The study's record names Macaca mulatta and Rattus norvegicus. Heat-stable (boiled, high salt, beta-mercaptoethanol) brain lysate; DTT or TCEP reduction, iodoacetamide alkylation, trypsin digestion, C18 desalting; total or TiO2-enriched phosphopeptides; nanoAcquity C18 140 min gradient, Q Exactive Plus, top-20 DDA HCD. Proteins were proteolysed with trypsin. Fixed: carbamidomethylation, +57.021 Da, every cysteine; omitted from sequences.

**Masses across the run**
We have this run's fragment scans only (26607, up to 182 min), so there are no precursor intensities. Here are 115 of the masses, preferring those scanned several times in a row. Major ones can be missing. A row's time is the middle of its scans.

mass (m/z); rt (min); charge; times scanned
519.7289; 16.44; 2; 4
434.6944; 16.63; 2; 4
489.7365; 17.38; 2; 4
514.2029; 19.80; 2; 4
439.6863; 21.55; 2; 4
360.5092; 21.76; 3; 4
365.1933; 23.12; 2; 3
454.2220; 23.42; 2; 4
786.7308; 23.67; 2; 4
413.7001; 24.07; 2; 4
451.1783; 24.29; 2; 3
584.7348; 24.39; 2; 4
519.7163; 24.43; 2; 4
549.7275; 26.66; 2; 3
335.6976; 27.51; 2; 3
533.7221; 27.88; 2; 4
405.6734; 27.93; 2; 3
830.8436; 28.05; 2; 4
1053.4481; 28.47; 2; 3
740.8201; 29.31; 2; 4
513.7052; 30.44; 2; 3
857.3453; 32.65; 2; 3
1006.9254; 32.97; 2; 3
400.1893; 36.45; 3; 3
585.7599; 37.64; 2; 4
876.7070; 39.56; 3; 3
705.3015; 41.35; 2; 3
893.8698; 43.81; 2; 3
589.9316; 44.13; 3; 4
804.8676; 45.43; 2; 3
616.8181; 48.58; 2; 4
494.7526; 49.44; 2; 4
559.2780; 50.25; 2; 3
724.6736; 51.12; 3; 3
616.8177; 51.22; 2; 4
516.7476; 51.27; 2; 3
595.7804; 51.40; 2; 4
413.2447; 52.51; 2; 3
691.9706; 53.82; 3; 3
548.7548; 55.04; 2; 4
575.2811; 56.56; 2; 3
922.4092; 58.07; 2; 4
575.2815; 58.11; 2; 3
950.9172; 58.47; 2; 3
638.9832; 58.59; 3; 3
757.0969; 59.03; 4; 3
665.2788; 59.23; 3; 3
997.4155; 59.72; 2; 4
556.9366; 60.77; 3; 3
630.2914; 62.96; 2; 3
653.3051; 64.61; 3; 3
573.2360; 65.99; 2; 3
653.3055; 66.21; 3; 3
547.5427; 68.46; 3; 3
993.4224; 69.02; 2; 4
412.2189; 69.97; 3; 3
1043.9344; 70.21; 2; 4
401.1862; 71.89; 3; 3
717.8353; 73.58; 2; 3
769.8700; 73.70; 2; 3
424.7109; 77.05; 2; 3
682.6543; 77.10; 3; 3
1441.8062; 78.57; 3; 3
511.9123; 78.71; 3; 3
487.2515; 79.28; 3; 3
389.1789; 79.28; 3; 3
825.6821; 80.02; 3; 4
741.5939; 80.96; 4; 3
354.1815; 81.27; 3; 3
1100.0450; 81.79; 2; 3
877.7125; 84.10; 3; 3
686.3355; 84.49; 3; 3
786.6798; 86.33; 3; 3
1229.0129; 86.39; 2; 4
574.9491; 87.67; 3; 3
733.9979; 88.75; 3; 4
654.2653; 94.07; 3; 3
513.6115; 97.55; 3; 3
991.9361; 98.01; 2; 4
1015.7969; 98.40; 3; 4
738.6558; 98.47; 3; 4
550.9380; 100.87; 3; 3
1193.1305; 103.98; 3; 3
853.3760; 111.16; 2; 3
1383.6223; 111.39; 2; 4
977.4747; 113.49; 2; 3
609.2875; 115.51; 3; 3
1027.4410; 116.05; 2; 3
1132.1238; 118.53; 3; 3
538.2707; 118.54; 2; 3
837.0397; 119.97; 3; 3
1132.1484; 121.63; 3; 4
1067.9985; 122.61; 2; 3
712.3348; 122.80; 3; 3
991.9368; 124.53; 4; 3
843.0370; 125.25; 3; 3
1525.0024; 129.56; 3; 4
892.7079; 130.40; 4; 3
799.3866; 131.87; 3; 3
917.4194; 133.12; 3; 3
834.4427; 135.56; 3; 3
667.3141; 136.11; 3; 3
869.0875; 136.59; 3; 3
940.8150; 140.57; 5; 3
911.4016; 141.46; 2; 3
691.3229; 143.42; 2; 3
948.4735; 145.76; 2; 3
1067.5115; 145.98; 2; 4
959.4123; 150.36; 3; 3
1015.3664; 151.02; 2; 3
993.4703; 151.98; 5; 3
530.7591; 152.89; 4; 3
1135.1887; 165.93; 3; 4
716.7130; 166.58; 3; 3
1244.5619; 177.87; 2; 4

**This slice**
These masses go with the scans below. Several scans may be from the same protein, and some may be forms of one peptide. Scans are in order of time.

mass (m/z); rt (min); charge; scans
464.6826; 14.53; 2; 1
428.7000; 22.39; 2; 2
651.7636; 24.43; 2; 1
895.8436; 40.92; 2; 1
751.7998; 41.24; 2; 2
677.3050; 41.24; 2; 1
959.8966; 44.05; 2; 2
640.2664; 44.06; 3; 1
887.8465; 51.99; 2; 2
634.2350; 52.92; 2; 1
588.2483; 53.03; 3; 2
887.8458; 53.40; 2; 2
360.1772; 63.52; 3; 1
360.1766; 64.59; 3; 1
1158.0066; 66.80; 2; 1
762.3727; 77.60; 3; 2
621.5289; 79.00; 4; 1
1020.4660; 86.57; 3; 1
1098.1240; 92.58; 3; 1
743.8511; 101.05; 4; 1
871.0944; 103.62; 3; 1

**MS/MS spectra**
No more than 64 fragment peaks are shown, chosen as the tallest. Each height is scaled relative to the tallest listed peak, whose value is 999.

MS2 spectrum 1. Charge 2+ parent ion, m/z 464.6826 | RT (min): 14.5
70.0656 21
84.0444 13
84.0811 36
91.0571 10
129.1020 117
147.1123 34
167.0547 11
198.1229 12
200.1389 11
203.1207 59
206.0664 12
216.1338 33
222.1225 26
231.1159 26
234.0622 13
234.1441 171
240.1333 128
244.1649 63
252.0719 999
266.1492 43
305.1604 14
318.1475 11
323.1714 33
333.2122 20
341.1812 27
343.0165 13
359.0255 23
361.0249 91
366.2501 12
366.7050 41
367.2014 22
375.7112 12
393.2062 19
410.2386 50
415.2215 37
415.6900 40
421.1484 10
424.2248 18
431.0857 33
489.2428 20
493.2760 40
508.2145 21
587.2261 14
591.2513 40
Assignments:
y1 147.1123
y2 244.1649
y4 508.2145
b3 240.1333
b4 421.1484
y1-H2O 129.1020
y4-H3PO4 410.2386
y5-H3PO4 591.2513
b3-H2O 222.1225
b4-H3PO4 323.1714
b6-H3PO4 587.2261
precursor-H3PO4++ 415.6900
imm(P) 70.0656
imm(K-NH3) 84.0811
Assignment: APAT(ph)PS(ph)PK
Est. probability: 0.99
Source protein: Nascent polypeptide associated complex subunit alpha (NACA, A0A1D5QEZ4)

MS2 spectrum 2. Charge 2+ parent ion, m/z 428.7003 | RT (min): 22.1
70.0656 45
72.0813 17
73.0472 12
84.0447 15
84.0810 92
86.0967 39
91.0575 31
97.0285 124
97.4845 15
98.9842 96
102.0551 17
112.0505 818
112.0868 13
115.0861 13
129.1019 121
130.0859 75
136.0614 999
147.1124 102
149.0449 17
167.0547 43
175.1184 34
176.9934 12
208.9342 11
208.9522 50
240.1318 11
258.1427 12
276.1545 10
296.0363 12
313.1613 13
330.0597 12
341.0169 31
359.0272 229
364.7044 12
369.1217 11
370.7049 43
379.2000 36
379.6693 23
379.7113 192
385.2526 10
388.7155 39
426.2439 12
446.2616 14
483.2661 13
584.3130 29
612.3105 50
Assignments:
y1 147.1124
y2 276.1545
y4 446.2616
y1-H2O 129.1019
y1-NH3 130.0859
y2-H2O 258.1427
b3-H3PO4 313.1613
b4-H3PO4 426.2439
b5-H3PO4 483.2661
b6-H3PO4 612.3105
precursor-H3PO4++ 379.7113
imm(E-H2O) 84.0447
imm(K-NH3) 84.0810
imm(L/I) 86.0967
imm(E) 102.0551
imm(R-NH3) 112.0868
Assignment: RS(ph)SLGEK
Est. probability: 0.80
Next best: RSS(ph)LGEK - 0.10
Source protein: Rab11 family-interacting protein 5 (RAB11FIP5, F7AFF0)

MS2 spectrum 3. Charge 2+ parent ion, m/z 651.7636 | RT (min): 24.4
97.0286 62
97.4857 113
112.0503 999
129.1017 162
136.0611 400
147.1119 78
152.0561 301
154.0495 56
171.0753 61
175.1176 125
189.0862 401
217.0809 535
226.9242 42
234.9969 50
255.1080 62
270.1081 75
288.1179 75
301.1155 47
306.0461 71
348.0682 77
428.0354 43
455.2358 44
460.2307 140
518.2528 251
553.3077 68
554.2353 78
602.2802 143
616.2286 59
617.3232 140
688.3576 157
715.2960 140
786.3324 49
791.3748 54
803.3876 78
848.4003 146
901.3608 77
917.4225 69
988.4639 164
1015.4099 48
Assignments:
y1 147.1119
y5 616.2286
y6 715.2960
y7 786.3324
y8 901.3608
y9 1015.4099
b2 217.0809
b3 288.1179
y1-H2O 129.1017
y5-H3PO4 518.2528
y6-H3PO4 617.3232
y7-H3PO4 688.3576
y8-H3PO4 803.3876
y9-H3PO4 917.4225
y10-H3PO4 988.4639
b3-H2O 270.1081
a2 189.0862
Assignment: SEANDAVNSS(ph)TK
Est. probability: 0.45
Next best: SEANDAVNS(ph)STK - 0.30; SEANDAVNSST(ph)K - 0.25
Source protein: Protein CASC3 (CASC3, A0A1D5QGZ6)

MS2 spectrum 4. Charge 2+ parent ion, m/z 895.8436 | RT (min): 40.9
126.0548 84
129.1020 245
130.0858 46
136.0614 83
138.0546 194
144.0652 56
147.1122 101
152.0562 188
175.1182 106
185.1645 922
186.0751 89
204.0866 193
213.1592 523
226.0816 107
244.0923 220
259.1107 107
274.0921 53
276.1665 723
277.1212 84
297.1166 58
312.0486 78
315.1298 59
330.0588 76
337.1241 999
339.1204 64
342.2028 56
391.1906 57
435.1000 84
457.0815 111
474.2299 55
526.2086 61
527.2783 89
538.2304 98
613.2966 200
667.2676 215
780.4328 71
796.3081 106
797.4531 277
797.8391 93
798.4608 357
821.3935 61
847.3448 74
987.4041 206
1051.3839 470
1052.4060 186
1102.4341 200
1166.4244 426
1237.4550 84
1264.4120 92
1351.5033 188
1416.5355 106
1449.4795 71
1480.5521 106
Assignments:
y1 175.1182
y2 276.1665
y3 391.1906
y4 538.2304
y5 667.2676
y6 796.3081
y10 1264.4120
y12 1449.4795
b2 213.1592
b3 342.2028
b5 527.2783
y4-CH4SO 474.2299
y9-H3PO4 1051.3839
y9-H3PO4++ 526.2086
y10-H3PO4 1166.4244
y11-H3PO4 1237.4550
y12-H3PO4 1351.5033
y13-H3PO4 1480.5521
a2 185.1645
int(EN-H2O) 226.0816
int(EN) 244.0923
int(ENA-H2O) 297.1166
int(ENA) 315.1298
Assignment: VIENADGS(ph)EEEM(ox)DTR
Est. probability: 0.99
Source protein: Myosin heavy chain 11 (EGK_12535, G7NPQ6)

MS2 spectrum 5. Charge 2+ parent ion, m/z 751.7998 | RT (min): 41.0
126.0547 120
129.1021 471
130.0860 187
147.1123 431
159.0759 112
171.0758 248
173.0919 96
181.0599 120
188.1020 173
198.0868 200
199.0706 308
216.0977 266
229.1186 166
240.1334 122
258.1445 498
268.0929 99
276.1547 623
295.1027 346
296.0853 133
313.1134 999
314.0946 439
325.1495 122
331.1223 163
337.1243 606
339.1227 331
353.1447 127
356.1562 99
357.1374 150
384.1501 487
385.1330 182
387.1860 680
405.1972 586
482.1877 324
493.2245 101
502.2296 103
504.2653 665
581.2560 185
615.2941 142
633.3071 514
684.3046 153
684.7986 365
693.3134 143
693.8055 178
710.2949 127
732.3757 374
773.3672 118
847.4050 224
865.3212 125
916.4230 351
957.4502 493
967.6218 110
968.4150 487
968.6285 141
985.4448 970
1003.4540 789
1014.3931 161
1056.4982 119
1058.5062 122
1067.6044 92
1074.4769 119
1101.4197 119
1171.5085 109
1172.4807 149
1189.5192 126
Assignments:
y1 147.1123
y2 276.1547
y3 405.1972
b3 216.0977
y1-H2O 129.1021
y1-NH3 130.0860
y2-H2O 258.1445
y3-H2O 387.1860
y10-H3PO4 1003.4540
y10-H3PO4++ 502.2296
y12-H3PO4 1189.5192
b3-H2O 198.0868
b5-H2O 384.1501
b9-H2O 865.3212
a3 188.1020
Assignment: GSAGENTS(ph)VSAGEEK
Est. probability: 0.35
Next best: GSAGENT(ph)SVSAGEEK - 0.20; GSAGENTSVS(ph)AGEEK - 0.15
Source protein: Testis-specific Y-encoded-like protein 5 (TSPYL5, H9G137), if the peptide is right

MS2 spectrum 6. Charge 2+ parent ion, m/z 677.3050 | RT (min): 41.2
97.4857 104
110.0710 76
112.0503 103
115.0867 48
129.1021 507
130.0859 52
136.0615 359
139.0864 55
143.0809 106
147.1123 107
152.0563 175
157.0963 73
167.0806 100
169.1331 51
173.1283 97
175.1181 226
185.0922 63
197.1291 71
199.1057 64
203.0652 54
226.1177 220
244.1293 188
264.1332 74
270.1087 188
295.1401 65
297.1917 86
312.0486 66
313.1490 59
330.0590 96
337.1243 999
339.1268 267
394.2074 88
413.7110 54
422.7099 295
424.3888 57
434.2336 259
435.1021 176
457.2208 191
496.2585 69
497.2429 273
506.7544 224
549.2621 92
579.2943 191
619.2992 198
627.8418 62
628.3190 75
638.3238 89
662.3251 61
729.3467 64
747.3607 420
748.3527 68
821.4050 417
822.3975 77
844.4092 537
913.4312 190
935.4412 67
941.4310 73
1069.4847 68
Assignments: -
Assignment: unassigned

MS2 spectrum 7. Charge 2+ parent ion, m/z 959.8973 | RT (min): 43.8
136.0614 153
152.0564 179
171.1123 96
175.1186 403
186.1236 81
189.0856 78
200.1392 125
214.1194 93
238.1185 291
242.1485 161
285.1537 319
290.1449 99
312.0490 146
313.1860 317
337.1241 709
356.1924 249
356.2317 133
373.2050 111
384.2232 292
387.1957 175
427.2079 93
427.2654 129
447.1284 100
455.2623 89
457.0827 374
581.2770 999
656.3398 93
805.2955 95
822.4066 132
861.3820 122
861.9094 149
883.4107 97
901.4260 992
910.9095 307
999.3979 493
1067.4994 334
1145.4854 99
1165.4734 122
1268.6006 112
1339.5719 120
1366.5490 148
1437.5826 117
Assignments:
y1 175.1186
y2 290.1449
y3 427.2079
y5 581.2770
y7 805.2955
y9 999.3979
b2 171.1123
b3 242.1485
b4 313.1860
b5 384.2232
b6 455.2623
b9 656.3398
y9-H3PO4 901.4260
y11-H3PO4 1165.4734
y14-H3PO4 1366.5490
y15-H3PO4 1437.5826
b11-H3PO4 822.4066
a6 427.2654
precursor-H3PO4++ 910.9095
int(AAA) 214.1194
int(AAAA) 285.1537
Assignment: VAAAAAGSGPS(ph)PPGS(ph)PGHDR
Est. probability: 0.99
Source protein: Phosphatidylinositol 4-kinase type 2 (PI4K2A, A0A1D5QJT5)

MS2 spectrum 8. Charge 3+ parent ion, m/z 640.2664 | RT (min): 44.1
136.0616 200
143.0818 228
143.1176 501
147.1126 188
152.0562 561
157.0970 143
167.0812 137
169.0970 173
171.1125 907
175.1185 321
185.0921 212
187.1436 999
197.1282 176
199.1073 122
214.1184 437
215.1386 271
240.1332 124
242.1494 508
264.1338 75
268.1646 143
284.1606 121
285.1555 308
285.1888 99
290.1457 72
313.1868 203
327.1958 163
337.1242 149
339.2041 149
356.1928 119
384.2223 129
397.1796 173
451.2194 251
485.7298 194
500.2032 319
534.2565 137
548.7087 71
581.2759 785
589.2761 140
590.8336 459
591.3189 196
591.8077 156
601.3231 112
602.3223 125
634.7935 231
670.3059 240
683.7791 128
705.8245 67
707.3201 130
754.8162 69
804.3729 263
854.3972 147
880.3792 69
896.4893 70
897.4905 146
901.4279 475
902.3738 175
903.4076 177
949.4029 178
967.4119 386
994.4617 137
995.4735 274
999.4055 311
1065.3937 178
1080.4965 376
Same neutral mass as scan 7, in a different charge state and at about the same time. The peaks in common include that scan's b2, b3, b4, b5, y1, y2, y5 and y9.
Assignments:
y1 175.1185
y2 290.1457
y5 581.2759
y9 999.4055
y9++ 500.2032
b2 171.1125
b3 242.1494
b4 313.1868
b5 384.2223
y7-H3PO4 707.3201
y8-H3PO4 804.3729
y9-H3PO4 901.4279
y9-H3PO4++ 451.2194
y14-H3PO4++ 683.7791
y16-H3PO4++ 754.8162
b11-H2O 902.3738
a2 143.1176
a4 285.1888
int(AAA) 214.1184
int(AAAA) 285.1555
Assignment: VAAAAAGSGPS(ph)PPGS(ph)PGHDR
Est. probability: 0.60
Next best: VAAAAAGS(ph)GPSPPGS(ph)PGHDR - 0.40
Source protein: Phosphatidylinositol 4-kinase type 2 (PI4K2A, A0A1D5QJT5)

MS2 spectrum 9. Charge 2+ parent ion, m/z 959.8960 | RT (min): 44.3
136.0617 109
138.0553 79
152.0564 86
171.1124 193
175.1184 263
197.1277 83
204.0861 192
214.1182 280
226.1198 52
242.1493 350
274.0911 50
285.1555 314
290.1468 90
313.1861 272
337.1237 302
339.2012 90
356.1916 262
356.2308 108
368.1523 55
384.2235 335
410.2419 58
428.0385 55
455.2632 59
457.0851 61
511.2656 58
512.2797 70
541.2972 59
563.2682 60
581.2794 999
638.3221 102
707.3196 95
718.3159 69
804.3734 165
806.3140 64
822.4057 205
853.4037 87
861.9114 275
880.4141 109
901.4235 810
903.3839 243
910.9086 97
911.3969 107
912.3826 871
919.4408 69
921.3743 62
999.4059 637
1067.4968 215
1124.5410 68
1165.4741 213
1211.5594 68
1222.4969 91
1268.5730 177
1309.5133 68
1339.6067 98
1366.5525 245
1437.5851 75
The same precursor as scan 7. Shared peaks include that scan's b3, b4, b5, b6, y1, y2, y5 and y9.
Assignments:
y1 175.1184
y2 290.1468
y5 581.2794
y9 999.4059
b2 171.1124
b3 242.1493
b4 313.1861
b5 384.2235
b6 455.2632
b7 512.2797
y5-H2O 563.2682
y7-H3PO4 707.3196
y8-H3PO4 804.3734
y9-H3PO4 901.4235
y11-H3PO4 1165.4741
y12-H3PO4 1222.4969
y14-H3PO4 1366.5525
y15-H3PO4 1437.5851
b9-H2O 638.3221
b11-H3PO4 822.4057
b18-H2O++ 806.3140
a5 356.2308
precursor-H3PO4++ 910.9086
int(AAA) 214.1182
int(AAAA) 285.1555
Assignment: VAAAAAGSGPS(ph)PPGS(ph)PGHDR
Est. probability: 0.99
Source protein: Phosphatidylinositol 4-kinase type 2 (PI4K2A, A0A1D5QJT5)

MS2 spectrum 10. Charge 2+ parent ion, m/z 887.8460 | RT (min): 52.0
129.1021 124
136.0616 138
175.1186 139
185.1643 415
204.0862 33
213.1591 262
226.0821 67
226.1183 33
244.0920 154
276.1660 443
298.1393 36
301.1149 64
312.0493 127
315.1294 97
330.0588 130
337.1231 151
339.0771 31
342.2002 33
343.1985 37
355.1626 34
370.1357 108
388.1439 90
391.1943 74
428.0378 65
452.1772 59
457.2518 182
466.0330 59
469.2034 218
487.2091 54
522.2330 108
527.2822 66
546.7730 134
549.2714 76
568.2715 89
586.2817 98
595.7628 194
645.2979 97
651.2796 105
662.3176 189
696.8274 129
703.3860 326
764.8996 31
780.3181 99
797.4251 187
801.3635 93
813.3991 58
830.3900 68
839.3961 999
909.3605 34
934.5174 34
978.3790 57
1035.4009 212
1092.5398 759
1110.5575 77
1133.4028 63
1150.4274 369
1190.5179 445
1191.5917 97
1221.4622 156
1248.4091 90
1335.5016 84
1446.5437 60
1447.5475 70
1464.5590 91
Against scan 4, this peptide measures about 16.00 Da lighter. The peaks in common include scan 4's b2, b3, b5, y1, y2 and y3. Shifted by that mass: scan 4's y4 to 522.2330, y5 to 651.2796, y6 to 780.3181, y10 to 1248.4091.
Assignments:
y1 175.1186
y2 276.1660
y3 391.1943
y4 522.2330
y5 651.2796
y6 780.3181
y7 909.3605
y10 1248.4091
b2 213.1591
b3 342.2002
b5 527.2822
y8-H3PO4 978.3790
y9-H3PO4 1035.4009
y10-H3PO4 1150.4274
y11-H3PO4 1221.4622
y12-H3PO4 1335.5016
y13-H3PO4 1464.5590
a2 185.1643
int(ADG) 244.0920
int(NAD) 301.1149
int(ENA) 315.1294
Assignment: VIENADGS(ph)EEEMDTR
Est. probability: 0.99
Source protein: Myosin heavy chain 11 (EGK_12535, G7NPQ6)

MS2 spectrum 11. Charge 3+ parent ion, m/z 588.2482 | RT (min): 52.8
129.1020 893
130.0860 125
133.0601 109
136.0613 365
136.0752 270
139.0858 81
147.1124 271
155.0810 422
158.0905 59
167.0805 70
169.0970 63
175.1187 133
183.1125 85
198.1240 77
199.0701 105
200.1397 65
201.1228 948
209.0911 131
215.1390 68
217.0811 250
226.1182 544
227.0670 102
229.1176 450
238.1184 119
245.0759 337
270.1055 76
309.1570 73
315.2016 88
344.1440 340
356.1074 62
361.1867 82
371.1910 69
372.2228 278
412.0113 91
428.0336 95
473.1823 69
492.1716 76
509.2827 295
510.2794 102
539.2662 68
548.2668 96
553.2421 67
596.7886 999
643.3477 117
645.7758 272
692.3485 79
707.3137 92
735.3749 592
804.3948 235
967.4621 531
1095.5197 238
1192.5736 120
Assignments:
y1 147.1124
y3 315.2016
y4 372.2228
y5 509.2827
y7 735.3749
y12++ 645.7758
b2 229.1176
b3 344.1440
b4 473.1823
y1-H2O 129.1020
y1-NH3 130.0860
y2-H2O 200.1397
y8-H3PO4 804.3948
y9-H3PO4 967.4621
y11-H3PO4 1095.5197
y11-H3PO4++ 548.2668
y12-H3PO4 1192.5736
y12-H3PO4++ 596.7886
a2 201.1228
int(PG) 155.0810
int(PA) 169.0970
int(ED-CO) 217.0811
int(PGA) 226.1182
int(ED-H2O) 227.0670
int(ED) 245.0759
imm(Y) 136.0752
Assignment: VEDEPGAYS(ph)PEHGPAK
Est. probability: 0.99
Source protein: Shisa family member 9 (SHISA9, F6SYT7)

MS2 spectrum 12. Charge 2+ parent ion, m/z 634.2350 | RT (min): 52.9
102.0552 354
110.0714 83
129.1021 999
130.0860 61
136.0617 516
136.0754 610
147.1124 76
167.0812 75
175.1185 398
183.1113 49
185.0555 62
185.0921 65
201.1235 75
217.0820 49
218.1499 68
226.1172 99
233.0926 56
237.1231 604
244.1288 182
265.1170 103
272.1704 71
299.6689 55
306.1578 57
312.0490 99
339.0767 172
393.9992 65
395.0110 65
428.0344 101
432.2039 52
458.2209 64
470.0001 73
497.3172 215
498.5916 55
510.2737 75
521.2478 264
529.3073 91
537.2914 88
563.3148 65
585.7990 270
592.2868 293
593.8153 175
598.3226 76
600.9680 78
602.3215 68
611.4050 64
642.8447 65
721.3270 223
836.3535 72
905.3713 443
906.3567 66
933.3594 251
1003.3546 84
Assignments:
y1 175.1185
y2 306.1578
y4 521.2478
y5 592.2868
y6 721.3270
y7 836.3535
y8 1003.3546
b2 265.1170
y8-H3PO4 905.3713
a2 237.1231
imm(E) 102.0552
imm(Y) 136.0754
Assignment: TYS(ph)DEASQMR
Est. probability: 0.99
Source protein: Rab11 family-interacting protein 5 (RAB11FIP5, F7AFF0)

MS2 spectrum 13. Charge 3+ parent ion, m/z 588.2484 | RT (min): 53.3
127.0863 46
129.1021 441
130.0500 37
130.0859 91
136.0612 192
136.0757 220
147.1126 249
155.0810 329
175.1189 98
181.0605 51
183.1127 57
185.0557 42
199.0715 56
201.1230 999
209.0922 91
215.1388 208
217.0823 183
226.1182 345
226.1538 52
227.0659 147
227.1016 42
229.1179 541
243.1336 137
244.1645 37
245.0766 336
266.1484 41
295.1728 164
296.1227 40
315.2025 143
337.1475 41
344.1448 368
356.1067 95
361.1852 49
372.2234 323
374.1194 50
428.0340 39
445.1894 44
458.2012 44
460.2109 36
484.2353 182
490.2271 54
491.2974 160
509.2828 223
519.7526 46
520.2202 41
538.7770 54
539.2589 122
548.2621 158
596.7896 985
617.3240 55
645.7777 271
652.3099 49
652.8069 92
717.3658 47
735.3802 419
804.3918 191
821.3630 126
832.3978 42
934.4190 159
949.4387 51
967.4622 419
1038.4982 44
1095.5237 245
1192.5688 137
The same precursor as scan 11. Shared peaks include that scan's b2, b3, y1, y3, y4, y5, y7 and y12++.
Assignments:
y1 147.1126
y3 315.2025
y4 372.2234
y5 509.2828
y7 735.3802
y12++ 645.7777
b2 229.1179
b3 344.1448
y1-H2O 129.1021
y1-NH3 130.0859
y7-H2O 717.3658
y8-H3PO4 804.3918
y9-H3PO4 967.4622
y9-H3PO4++ 484.2353
y10-H3PO4 1038.4982
y10-H3PO4++ 519.7526
y11-H3PO4 1095.5237
y11-H3PO4++ 548.2621
y12-H3PO4 1192.5688
y12-H3PO4++ 596.7896
a2 201.1230
int(PG-CO) 127.0863
int(PG) 155.0810
int(EP-H2O) 209.0922
int(ED-CO) 217.0823
int(PGA) 226.1182
int(ED-H2O) 227.0659
int(EP) 227.1016
int(ED) 245.0766
int(EDE-H2O) 356.1067
int(EDE) 374.1194
imm(Y) 136.0757
Assignment: VEDEPGAYS(ph)PEHGPAK
Est. probability: 0.99
Source protein: Shisa family member 9 (SHISA9, F6SYT7)

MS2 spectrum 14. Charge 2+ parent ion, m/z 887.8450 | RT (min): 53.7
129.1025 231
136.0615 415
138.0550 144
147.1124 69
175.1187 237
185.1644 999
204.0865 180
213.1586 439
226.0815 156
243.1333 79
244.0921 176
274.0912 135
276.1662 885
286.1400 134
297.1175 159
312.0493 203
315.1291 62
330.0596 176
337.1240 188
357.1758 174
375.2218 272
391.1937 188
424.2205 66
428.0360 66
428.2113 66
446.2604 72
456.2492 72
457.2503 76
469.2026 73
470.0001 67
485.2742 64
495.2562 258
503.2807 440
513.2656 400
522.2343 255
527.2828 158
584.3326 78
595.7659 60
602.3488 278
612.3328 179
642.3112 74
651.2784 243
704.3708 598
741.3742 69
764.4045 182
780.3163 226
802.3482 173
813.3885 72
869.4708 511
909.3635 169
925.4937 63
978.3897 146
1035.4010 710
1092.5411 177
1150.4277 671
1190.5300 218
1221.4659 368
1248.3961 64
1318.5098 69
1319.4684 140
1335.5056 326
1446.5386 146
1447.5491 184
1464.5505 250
Same precursor as scan 10, but 2 min later. The peaks in common include that scan's y1, y2, y3, y4, y5, y6, y7 and y10.
Assignments:
y1 175.1187
y2 276.1662
y3 391.1937
y4 522.2343
y5 651.2784
y6 780.3163
y7 909.3635
y10 1248.3961
b2 213.1586
b4 456.2492
b5 527.2828
b6 642.3112
y8-H3PO4 978.3897
y9-H3PO4 1035.4010
y10-H3PO4 1150.4277
y11-H3PO4 1221.4659
y12-H3PO4 1335.5056
y13-H3PO4 1464.5505
a2 185.1644
int(EN-H2O) 226.0815
int(IE) 243.1333
int(EN) 244.0921
int(ENA-H2O) 297.1175
int(ENA) 315.1291
int(IEN) 357.1758
int(IENA) 428.2113
Assignment: VIENADGS(ph)EEEMDTR
Est. probability: 0.99
Source protein: Myosin heavy chain 11 (EGK_12535, G7NPQ6)

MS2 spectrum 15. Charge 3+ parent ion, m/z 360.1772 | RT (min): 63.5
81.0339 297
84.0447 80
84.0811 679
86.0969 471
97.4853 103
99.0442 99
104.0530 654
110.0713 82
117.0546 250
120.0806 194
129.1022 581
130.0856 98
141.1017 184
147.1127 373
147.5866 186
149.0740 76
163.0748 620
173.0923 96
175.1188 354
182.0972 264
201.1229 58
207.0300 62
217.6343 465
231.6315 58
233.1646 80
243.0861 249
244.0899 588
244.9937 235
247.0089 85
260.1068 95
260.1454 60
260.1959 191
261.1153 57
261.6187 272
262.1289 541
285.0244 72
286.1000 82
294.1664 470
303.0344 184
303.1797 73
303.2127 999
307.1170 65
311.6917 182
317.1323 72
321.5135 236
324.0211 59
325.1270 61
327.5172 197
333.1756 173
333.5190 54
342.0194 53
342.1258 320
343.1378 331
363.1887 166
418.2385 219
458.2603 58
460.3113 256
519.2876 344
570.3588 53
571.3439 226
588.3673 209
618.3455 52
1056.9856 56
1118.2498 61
Assignments:
y1 175.1188
y2 303.2127
y3 418.2385
y4 519.2876
y4++ 260.1454
b2 294.1664
b2++ 147.5866
b3-H3PO4 363.1887
b3-H3PO4++ 182.0972
b4-H3PO4++ 231.6315
precursor-H3PO4+++ 327.5172
imm(K-NH3) 84.0811
imm(H) 110.0713
Assignment: RHS(ph)VTDKR
Est. probability: 0.99
Source protein: Rho GTPase-activating protein 44 (EGK_08215, G7NIT6)

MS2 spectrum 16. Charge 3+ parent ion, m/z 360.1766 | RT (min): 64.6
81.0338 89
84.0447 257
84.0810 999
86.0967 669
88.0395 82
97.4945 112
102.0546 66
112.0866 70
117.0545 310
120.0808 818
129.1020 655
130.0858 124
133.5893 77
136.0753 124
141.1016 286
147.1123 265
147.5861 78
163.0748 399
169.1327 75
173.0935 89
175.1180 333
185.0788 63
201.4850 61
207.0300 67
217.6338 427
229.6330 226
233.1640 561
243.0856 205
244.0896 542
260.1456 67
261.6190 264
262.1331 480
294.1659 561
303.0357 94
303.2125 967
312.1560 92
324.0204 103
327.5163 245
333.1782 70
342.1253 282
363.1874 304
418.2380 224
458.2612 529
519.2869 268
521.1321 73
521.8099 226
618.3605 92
The same precursor as scan 15. The peaks in common include that scan's b2, b2++, y1, y2, y3, y4 and y4++.
Assignments:
y1 175.1180
y2 303.2125
y3 418.2380
y4 519.2869
y4++ 260.1456
y5 618.3605
b2 294.1659
b2++ 147.5861
b3-H3PO4 363.1874
precursor-H3PO4+++ 327.5163
imm(K-NH3) 84.0810
imm(D) 88.0395
imm(R-NH3) 112.0866
Assignment: RHS(ph)VTDKR
Est. probability: 0.99
Source protein: Rho GTPase-activating protein 44 (EGK_08215, G7NIT6)

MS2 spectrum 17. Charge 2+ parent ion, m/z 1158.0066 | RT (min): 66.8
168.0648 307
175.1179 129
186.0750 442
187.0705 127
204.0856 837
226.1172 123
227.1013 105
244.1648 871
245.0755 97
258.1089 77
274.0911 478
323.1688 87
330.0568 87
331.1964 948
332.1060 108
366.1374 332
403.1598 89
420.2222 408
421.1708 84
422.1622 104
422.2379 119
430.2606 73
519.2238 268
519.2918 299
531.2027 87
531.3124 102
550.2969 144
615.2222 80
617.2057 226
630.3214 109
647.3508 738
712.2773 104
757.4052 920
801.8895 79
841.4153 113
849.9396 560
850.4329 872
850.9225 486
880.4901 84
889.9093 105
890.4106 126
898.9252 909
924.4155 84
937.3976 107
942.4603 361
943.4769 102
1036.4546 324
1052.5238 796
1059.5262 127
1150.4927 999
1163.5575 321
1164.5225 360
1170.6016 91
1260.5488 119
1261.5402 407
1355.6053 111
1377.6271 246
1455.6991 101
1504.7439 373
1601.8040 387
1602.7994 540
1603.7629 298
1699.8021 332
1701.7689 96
Assignments:
y2 244.1648
y3 331.1964
y4 430.2606
y5 531.3124
y7 757.4052
y8 924.4155
y10 1150.4927
y12 1377.6271
y15 1699.8021
y16++ 898.9252
b2 187.0705
b6 615.2222
b7 712.2773
b9 937.3976
b10 1036.4546
b11 1164.5225
y10-H3PO4 1052.5238
y11-H2O 1260.5488
y11-NH3 1261.5402
y14-H3PO4 1504.7439
y15-H3PO4 1601.8040
y16-H3PO4++ 849.9396
y16-H2O++ 889.9093
y16-NH3++ 890.4106
int(PQ) 226.1172
int(EP) 227.1013
int(DE) 245.0755
int(PPQ) 323.1688
int(ESD) 332.1060
int(PPPQ) 420.2222
int(PPQV) 422.2379
int(PPPQV) 519.2918
int(PPQVQ) 550.2969
int(PPPQVQ) 647.3508
y15-H3PO4 iso1 1602.7994
Assignment: GESDEPPPQVQPES(ph)PETVSPK as its M+1 isotope
Est. probability: 0.99
Source protein: Rab11 family-interacting protein 5 (RAB11FIP5, F7AFF0)

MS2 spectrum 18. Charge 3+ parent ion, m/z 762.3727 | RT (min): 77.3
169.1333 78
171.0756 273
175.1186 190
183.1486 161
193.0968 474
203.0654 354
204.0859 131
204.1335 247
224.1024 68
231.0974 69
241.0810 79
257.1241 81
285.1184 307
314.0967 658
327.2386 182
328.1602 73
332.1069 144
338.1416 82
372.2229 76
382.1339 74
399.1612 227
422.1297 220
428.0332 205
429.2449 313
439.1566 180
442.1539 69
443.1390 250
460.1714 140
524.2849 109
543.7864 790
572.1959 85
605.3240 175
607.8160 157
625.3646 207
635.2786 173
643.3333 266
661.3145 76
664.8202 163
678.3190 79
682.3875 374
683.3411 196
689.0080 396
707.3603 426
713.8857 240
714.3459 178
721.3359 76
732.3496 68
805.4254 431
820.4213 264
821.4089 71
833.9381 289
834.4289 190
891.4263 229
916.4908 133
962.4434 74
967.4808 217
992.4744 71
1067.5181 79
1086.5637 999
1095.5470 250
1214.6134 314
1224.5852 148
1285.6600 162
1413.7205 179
Assignments:
y2 204.1335
y4 372.2229
y5 429.2449
y7 625.3646
y8 682.3875
y10 916.4908
y12 1086.5637
y12++ 543.7864
y14 1214.6134
y14++ 607.8160
y15 1285.6600
y15++ 643.3333
y17 1413.7205
y17++ 707.3603
y19++ 805.4254
y20++ 833.9381
y24+++ 689.0080
a2 193.0968
int(P(ox)G) 171.0756
int(GAAG) 257.1241
int(P(ox)GN) 285.1184
int(P(ox)GNN) 399.1612
Assignment: GYP(ox)GNNGPVGAAGAP(ox)GPHGPVGPAGK
Est. probability: 0.35
Source protein: Collagen alpha-2(I) chain (COL1A2, H9Z2D1), if the peptide is right

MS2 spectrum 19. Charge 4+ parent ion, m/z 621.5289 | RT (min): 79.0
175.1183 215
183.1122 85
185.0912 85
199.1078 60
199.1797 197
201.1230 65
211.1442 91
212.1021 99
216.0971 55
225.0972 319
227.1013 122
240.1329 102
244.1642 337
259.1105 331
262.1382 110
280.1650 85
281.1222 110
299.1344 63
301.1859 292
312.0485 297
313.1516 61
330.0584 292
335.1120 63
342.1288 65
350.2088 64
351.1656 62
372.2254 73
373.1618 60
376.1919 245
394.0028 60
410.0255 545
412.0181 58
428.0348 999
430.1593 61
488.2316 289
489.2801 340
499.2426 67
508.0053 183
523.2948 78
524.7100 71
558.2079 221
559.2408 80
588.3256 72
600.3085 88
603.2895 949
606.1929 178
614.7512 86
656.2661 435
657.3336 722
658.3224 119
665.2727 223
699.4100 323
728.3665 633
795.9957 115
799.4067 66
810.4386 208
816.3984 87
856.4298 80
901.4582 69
Assignments:
y2 244.1642
y3 301.1859
y4 372.2254
y6 600.3085
y7 657.3336
y8 728.3665
y9 799.4067
y10 856.4298
b2 225.0972
b10++ 558.2079
b11++ 614.7512
b12++ 665.2727
b12-H2O++ 656.2661
int(SGA) 216.0971
int(PNS-H2O) 281.1222
int(PNS) 299.1344
int(TPN) 313.1516
Assignment: SHTS(ph)EGAHLDITPNSGAAGNNAGPK
Est. probability: 0.50
Next best: SHT(ph)SEGAHLDITPNSGAAGNNAGPK - 0.35; S(ph)HTSEGAHLDITPNSGAAGNNAGPK - 0.10
Source protein: Uncharacterized protein (EGK_19291, G7N056)

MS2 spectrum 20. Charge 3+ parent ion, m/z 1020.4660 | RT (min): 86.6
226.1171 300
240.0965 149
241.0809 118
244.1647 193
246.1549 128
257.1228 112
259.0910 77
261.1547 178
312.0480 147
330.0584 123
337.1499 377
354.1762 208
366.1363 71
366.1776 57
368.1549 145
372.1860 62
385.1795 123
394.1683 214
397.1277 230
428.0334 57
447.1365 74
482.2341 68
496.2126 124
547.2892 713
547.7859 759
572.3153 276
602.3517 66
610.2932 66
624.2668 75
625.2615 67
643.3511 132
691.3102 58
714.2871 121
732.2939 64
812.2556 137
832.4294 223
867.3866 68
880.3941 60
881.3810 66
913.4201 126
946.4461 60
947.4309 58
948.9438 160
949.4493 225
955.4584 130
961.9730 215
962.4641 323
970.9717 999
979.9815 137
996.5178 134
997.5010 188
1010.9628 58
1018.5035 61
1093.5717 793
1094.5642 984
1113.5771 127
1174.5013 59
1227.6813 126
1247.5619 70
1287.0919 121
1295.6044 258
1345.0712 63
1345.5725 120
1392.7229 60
Assignments: -
Assignment: no reliable match

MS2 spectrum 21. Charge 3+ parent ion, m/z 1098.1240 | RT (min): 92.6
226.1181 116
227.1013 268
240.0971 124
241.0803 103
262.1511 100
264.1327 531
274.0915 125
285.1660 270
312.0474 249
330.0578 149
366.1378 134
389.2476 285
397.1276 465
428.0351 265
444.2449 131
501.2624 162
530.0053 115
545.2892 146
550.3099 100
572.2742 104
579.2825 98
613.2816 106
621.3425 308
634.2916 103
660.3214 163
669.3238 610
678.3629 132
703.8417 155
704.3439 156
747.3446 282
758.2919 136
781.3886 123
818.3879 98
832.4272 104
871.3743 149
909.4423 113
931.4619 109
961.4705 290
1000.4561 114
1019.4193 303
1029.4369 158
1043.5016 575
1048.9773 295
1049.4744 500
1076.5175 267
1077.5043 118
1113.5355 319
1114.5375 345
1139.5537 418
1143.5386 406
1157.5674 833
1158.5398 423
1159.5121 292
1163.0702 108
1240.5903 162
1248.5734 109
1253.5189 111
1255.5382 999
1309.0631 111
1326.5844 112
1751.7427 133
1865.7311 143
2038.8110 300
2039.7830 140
Assignments:
y6 758.2919
y7 871.3743
y9 1029.4369
y11 1255.5382
y12 1326.5844
b3 285.1660
b6 550.3099
b7 621.3425
b8 678.3629
b10 832.4272
b11 961.4705
b12 1076.5175
b14 1248.5734
b19 1865.7311
b21++ 1019.4193
y4-H3PO4 444.2449
y5-H3PO4 545.2892
y6-H3PO4 660.3214
y9-H3PO4 931.4619
y11-H3PO4 1157.5674
y11-H3PO4++ 579.2825
int(AGP) 226.1181
int(PESALD) 613.2816
Assignment: GARPPAAGPGEDGDEDEEDTAPESALDTS(ph)LDK
Est. probability: 0.95
Source protein: Inverted formin-2 (EGK_18596, G7MWI4)

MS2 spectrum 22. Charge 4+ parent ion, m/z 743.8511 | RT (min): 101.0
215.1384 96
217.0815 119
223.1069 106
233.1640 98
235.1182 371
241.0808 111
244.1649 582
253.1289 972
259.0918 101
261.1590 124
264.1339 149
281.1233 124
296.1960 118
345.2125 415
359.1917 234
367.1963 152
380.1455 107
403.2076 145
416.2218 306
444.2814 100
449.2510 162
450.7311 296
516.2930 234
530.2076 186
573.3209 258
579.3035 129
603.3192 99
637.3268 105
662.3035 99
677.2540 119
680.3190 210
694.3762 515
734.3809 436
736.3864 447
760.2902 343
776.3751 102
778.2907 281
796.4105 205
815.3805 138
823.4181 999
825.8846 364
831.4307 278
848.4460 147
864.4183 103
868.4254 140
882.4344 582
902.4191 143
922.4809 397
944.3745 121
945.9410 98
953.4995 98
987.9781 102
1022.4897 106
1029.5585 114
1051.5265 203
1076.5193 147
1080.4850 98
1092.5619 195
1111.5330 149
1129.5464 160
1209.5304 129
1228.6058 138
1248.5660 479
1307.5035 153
Assignments:
y2 253.1289
y4 449.2510
y6 637.3268
y7 734.3809
y8 831.4307
y8++ 416.2218
y11 1209.5304
b14 1248.5660
b18++ 825.8846
b19++ 882.4344
b21++ 987.9781
y2-H2O 235.1182
y9-H3PO4++ 450.7311
y21-H2O++ 1080.4850
b8-H2O 680.3190
b22-H3PO4++ 1022.4897
int(AHPP) 403.2076
int(PPHAI) 516.2930
Assignment: GDGPGASRPGSTAHPPHAIPNS(ph)PPSTPVPH
Est. probability: 0.90
Source protein: Sickle tail protein homolog isoform 3 (KIAA1217, I0FTG0)

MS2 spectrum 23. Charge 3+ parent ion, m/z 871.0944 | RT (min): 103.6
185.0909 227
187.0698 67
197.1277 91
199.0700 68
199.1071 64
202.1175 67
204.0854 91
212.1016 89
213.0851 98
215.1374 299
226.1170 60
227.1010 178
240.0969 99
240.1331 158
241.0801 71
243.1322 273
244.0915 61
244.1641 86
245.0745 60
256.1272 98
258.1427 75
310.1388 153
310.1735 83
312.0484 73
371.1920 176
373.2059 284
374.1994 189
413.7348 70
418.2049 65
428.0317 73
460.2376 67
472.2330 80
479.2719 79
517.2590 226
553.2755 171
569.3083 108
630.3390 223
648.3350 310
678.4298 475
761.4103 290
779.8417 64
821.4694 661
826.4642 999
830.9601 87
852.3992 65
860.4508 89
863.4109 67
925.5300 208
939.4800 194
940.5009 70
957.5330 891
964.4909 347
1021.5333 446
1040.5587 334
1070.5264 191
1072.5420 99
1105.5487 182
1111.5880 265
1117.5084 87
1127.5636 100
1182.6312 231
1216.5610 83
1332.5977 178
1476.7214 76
Assignments:
y3 373.2059
y4 460.2376
y5 517.2590
y6 630.3390
y8 826.4642
y8++ 413.7348
y9 925.5300
y10 1040.5587
y11 1111.5880
y12 1182.6312
y20++ 1070.5264
b2 243.1322
b3 371.1920
b4 472.2330
b8 939.4800
y2-H2O 258.1427
y15-NH3++ 779.8417
y20-H3PO4++ 1021.5333
b10-H3PO4 1105.5487
b10-H3PO4++ 553.2755
a2 215.1374
int(SP) 185.0909
int(AD) 187.0698
int(PV) 197.1277
int(TP) 199.1071
int(DP) 213.0851
int(PE) 227.1010
Assignment: LEQTPVRDPS(ph)PEAADVPVLGSPEK
Est. probability: 0.99
Source protein: Protein CASC3 (CASC3, A0A1D5QGZ6)

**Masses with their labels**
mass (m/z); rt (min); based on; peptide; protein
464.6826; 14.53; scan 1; APAT(ph)PS(ph)PK; NACA
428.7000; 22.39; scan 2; RS(ph)SLGEK (site uncertain); RAB11FIP5
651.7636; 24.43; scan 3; SEANDAVNSS(ph)TK (site uncertain); CASC3
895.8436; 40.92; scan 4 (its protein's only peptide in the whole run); VIENADGS(ph)EEEM(ox)DTR; Myosin heavy chain 11 (G7NPQ6) (rests on one peptide)
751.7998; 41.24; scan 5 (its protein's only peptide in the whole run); GSAGENTS(ph)VSAGEEK (only a guess); TSPYL5, if the peptide is right (rests on one peptide)
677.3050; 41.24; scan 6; no label; -
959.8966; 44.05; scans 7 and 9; VAAAAAGSGPS(ph)PPGS(ph)PGHDR; PI4K2A
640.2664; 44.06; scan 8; VAAAAAGSGPS(ph)PPGS(ph)PGHDR (site uncertain); PI4K2A
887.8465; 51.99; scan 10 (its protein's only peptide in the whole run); VIENADGS(ph)EEEMDTR; Myosin heavy chain 11 (G7NPQ6) (rests on one peptide)
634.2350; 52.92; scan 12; TYS(ph)DEASQMR; RAB11FIP5
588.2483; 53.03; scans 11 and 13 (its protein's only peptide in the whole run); VEDEPGAYS(ph)PEHGPAK; SHISA9 (rests on one peptide)
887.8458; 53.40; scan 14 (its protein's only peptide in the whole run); VIENADGS(ph)EEEMDTR; Myosin heavy chain 11 (G7NPQ6) (rests on one peptide)
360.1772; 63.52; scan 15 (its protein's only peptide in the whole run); RHS(ph)VTDKR; Rho GTPase-activating protein 44 (G7NIT6) (rests on one peptide)
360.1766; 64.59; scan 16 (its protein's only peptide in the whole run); RHS(ph)VTDKR; Rho GTPase-activating protein 44 (G7NIT6) (rests on one peptide)
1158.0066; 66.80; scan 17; GESDEPPPQVQPES(ph)PETVSPK as its M+1 isotope; RAB11FIP5
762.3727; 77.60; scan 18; GYP(ox)GNNGPVGAAGAP(ox)GPHGPVGPAGK (only a guess); COL1A2, if the peptide is right
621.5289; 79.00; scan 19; SHTS(ph)EGAHLDITPNSGAAGNNAGPK (site uncertain); Uncharacterized protein (G7N056)
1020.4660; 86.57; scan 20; no label; -
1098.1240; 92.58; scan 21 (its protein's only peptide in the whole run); GARPPAAGPGEDGDEDEEDTAPESALDTS(ph)LDK; Inverted formin-2 (G7MWI4) (rests on one peptide)
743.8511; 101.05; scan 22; GDGPGASRPGSTAHPPHAIPNS(ph)PPSTPVPH; Sickle tail protein homolog isoform 3 (I0FTG0)
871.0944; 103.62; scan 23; LEQTPVRDPS(ph)PEAADVPVLGSPEK; CASC3

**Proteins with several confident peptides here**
- Scans 2, 12 and 17: 3 peptides of Rab11 family-interacting protein 5 (RAB11FIP5, F7AFF0). These scans cover residues 305-314, 480-486 and 741-761 of its 1211 residues.
- Scans 3 and 23: 2 peptides of Protein CASC3 (CASC3, A0A1D5QGZ6). These scans cover residues 119-130 and 356-379 of its 706 residues.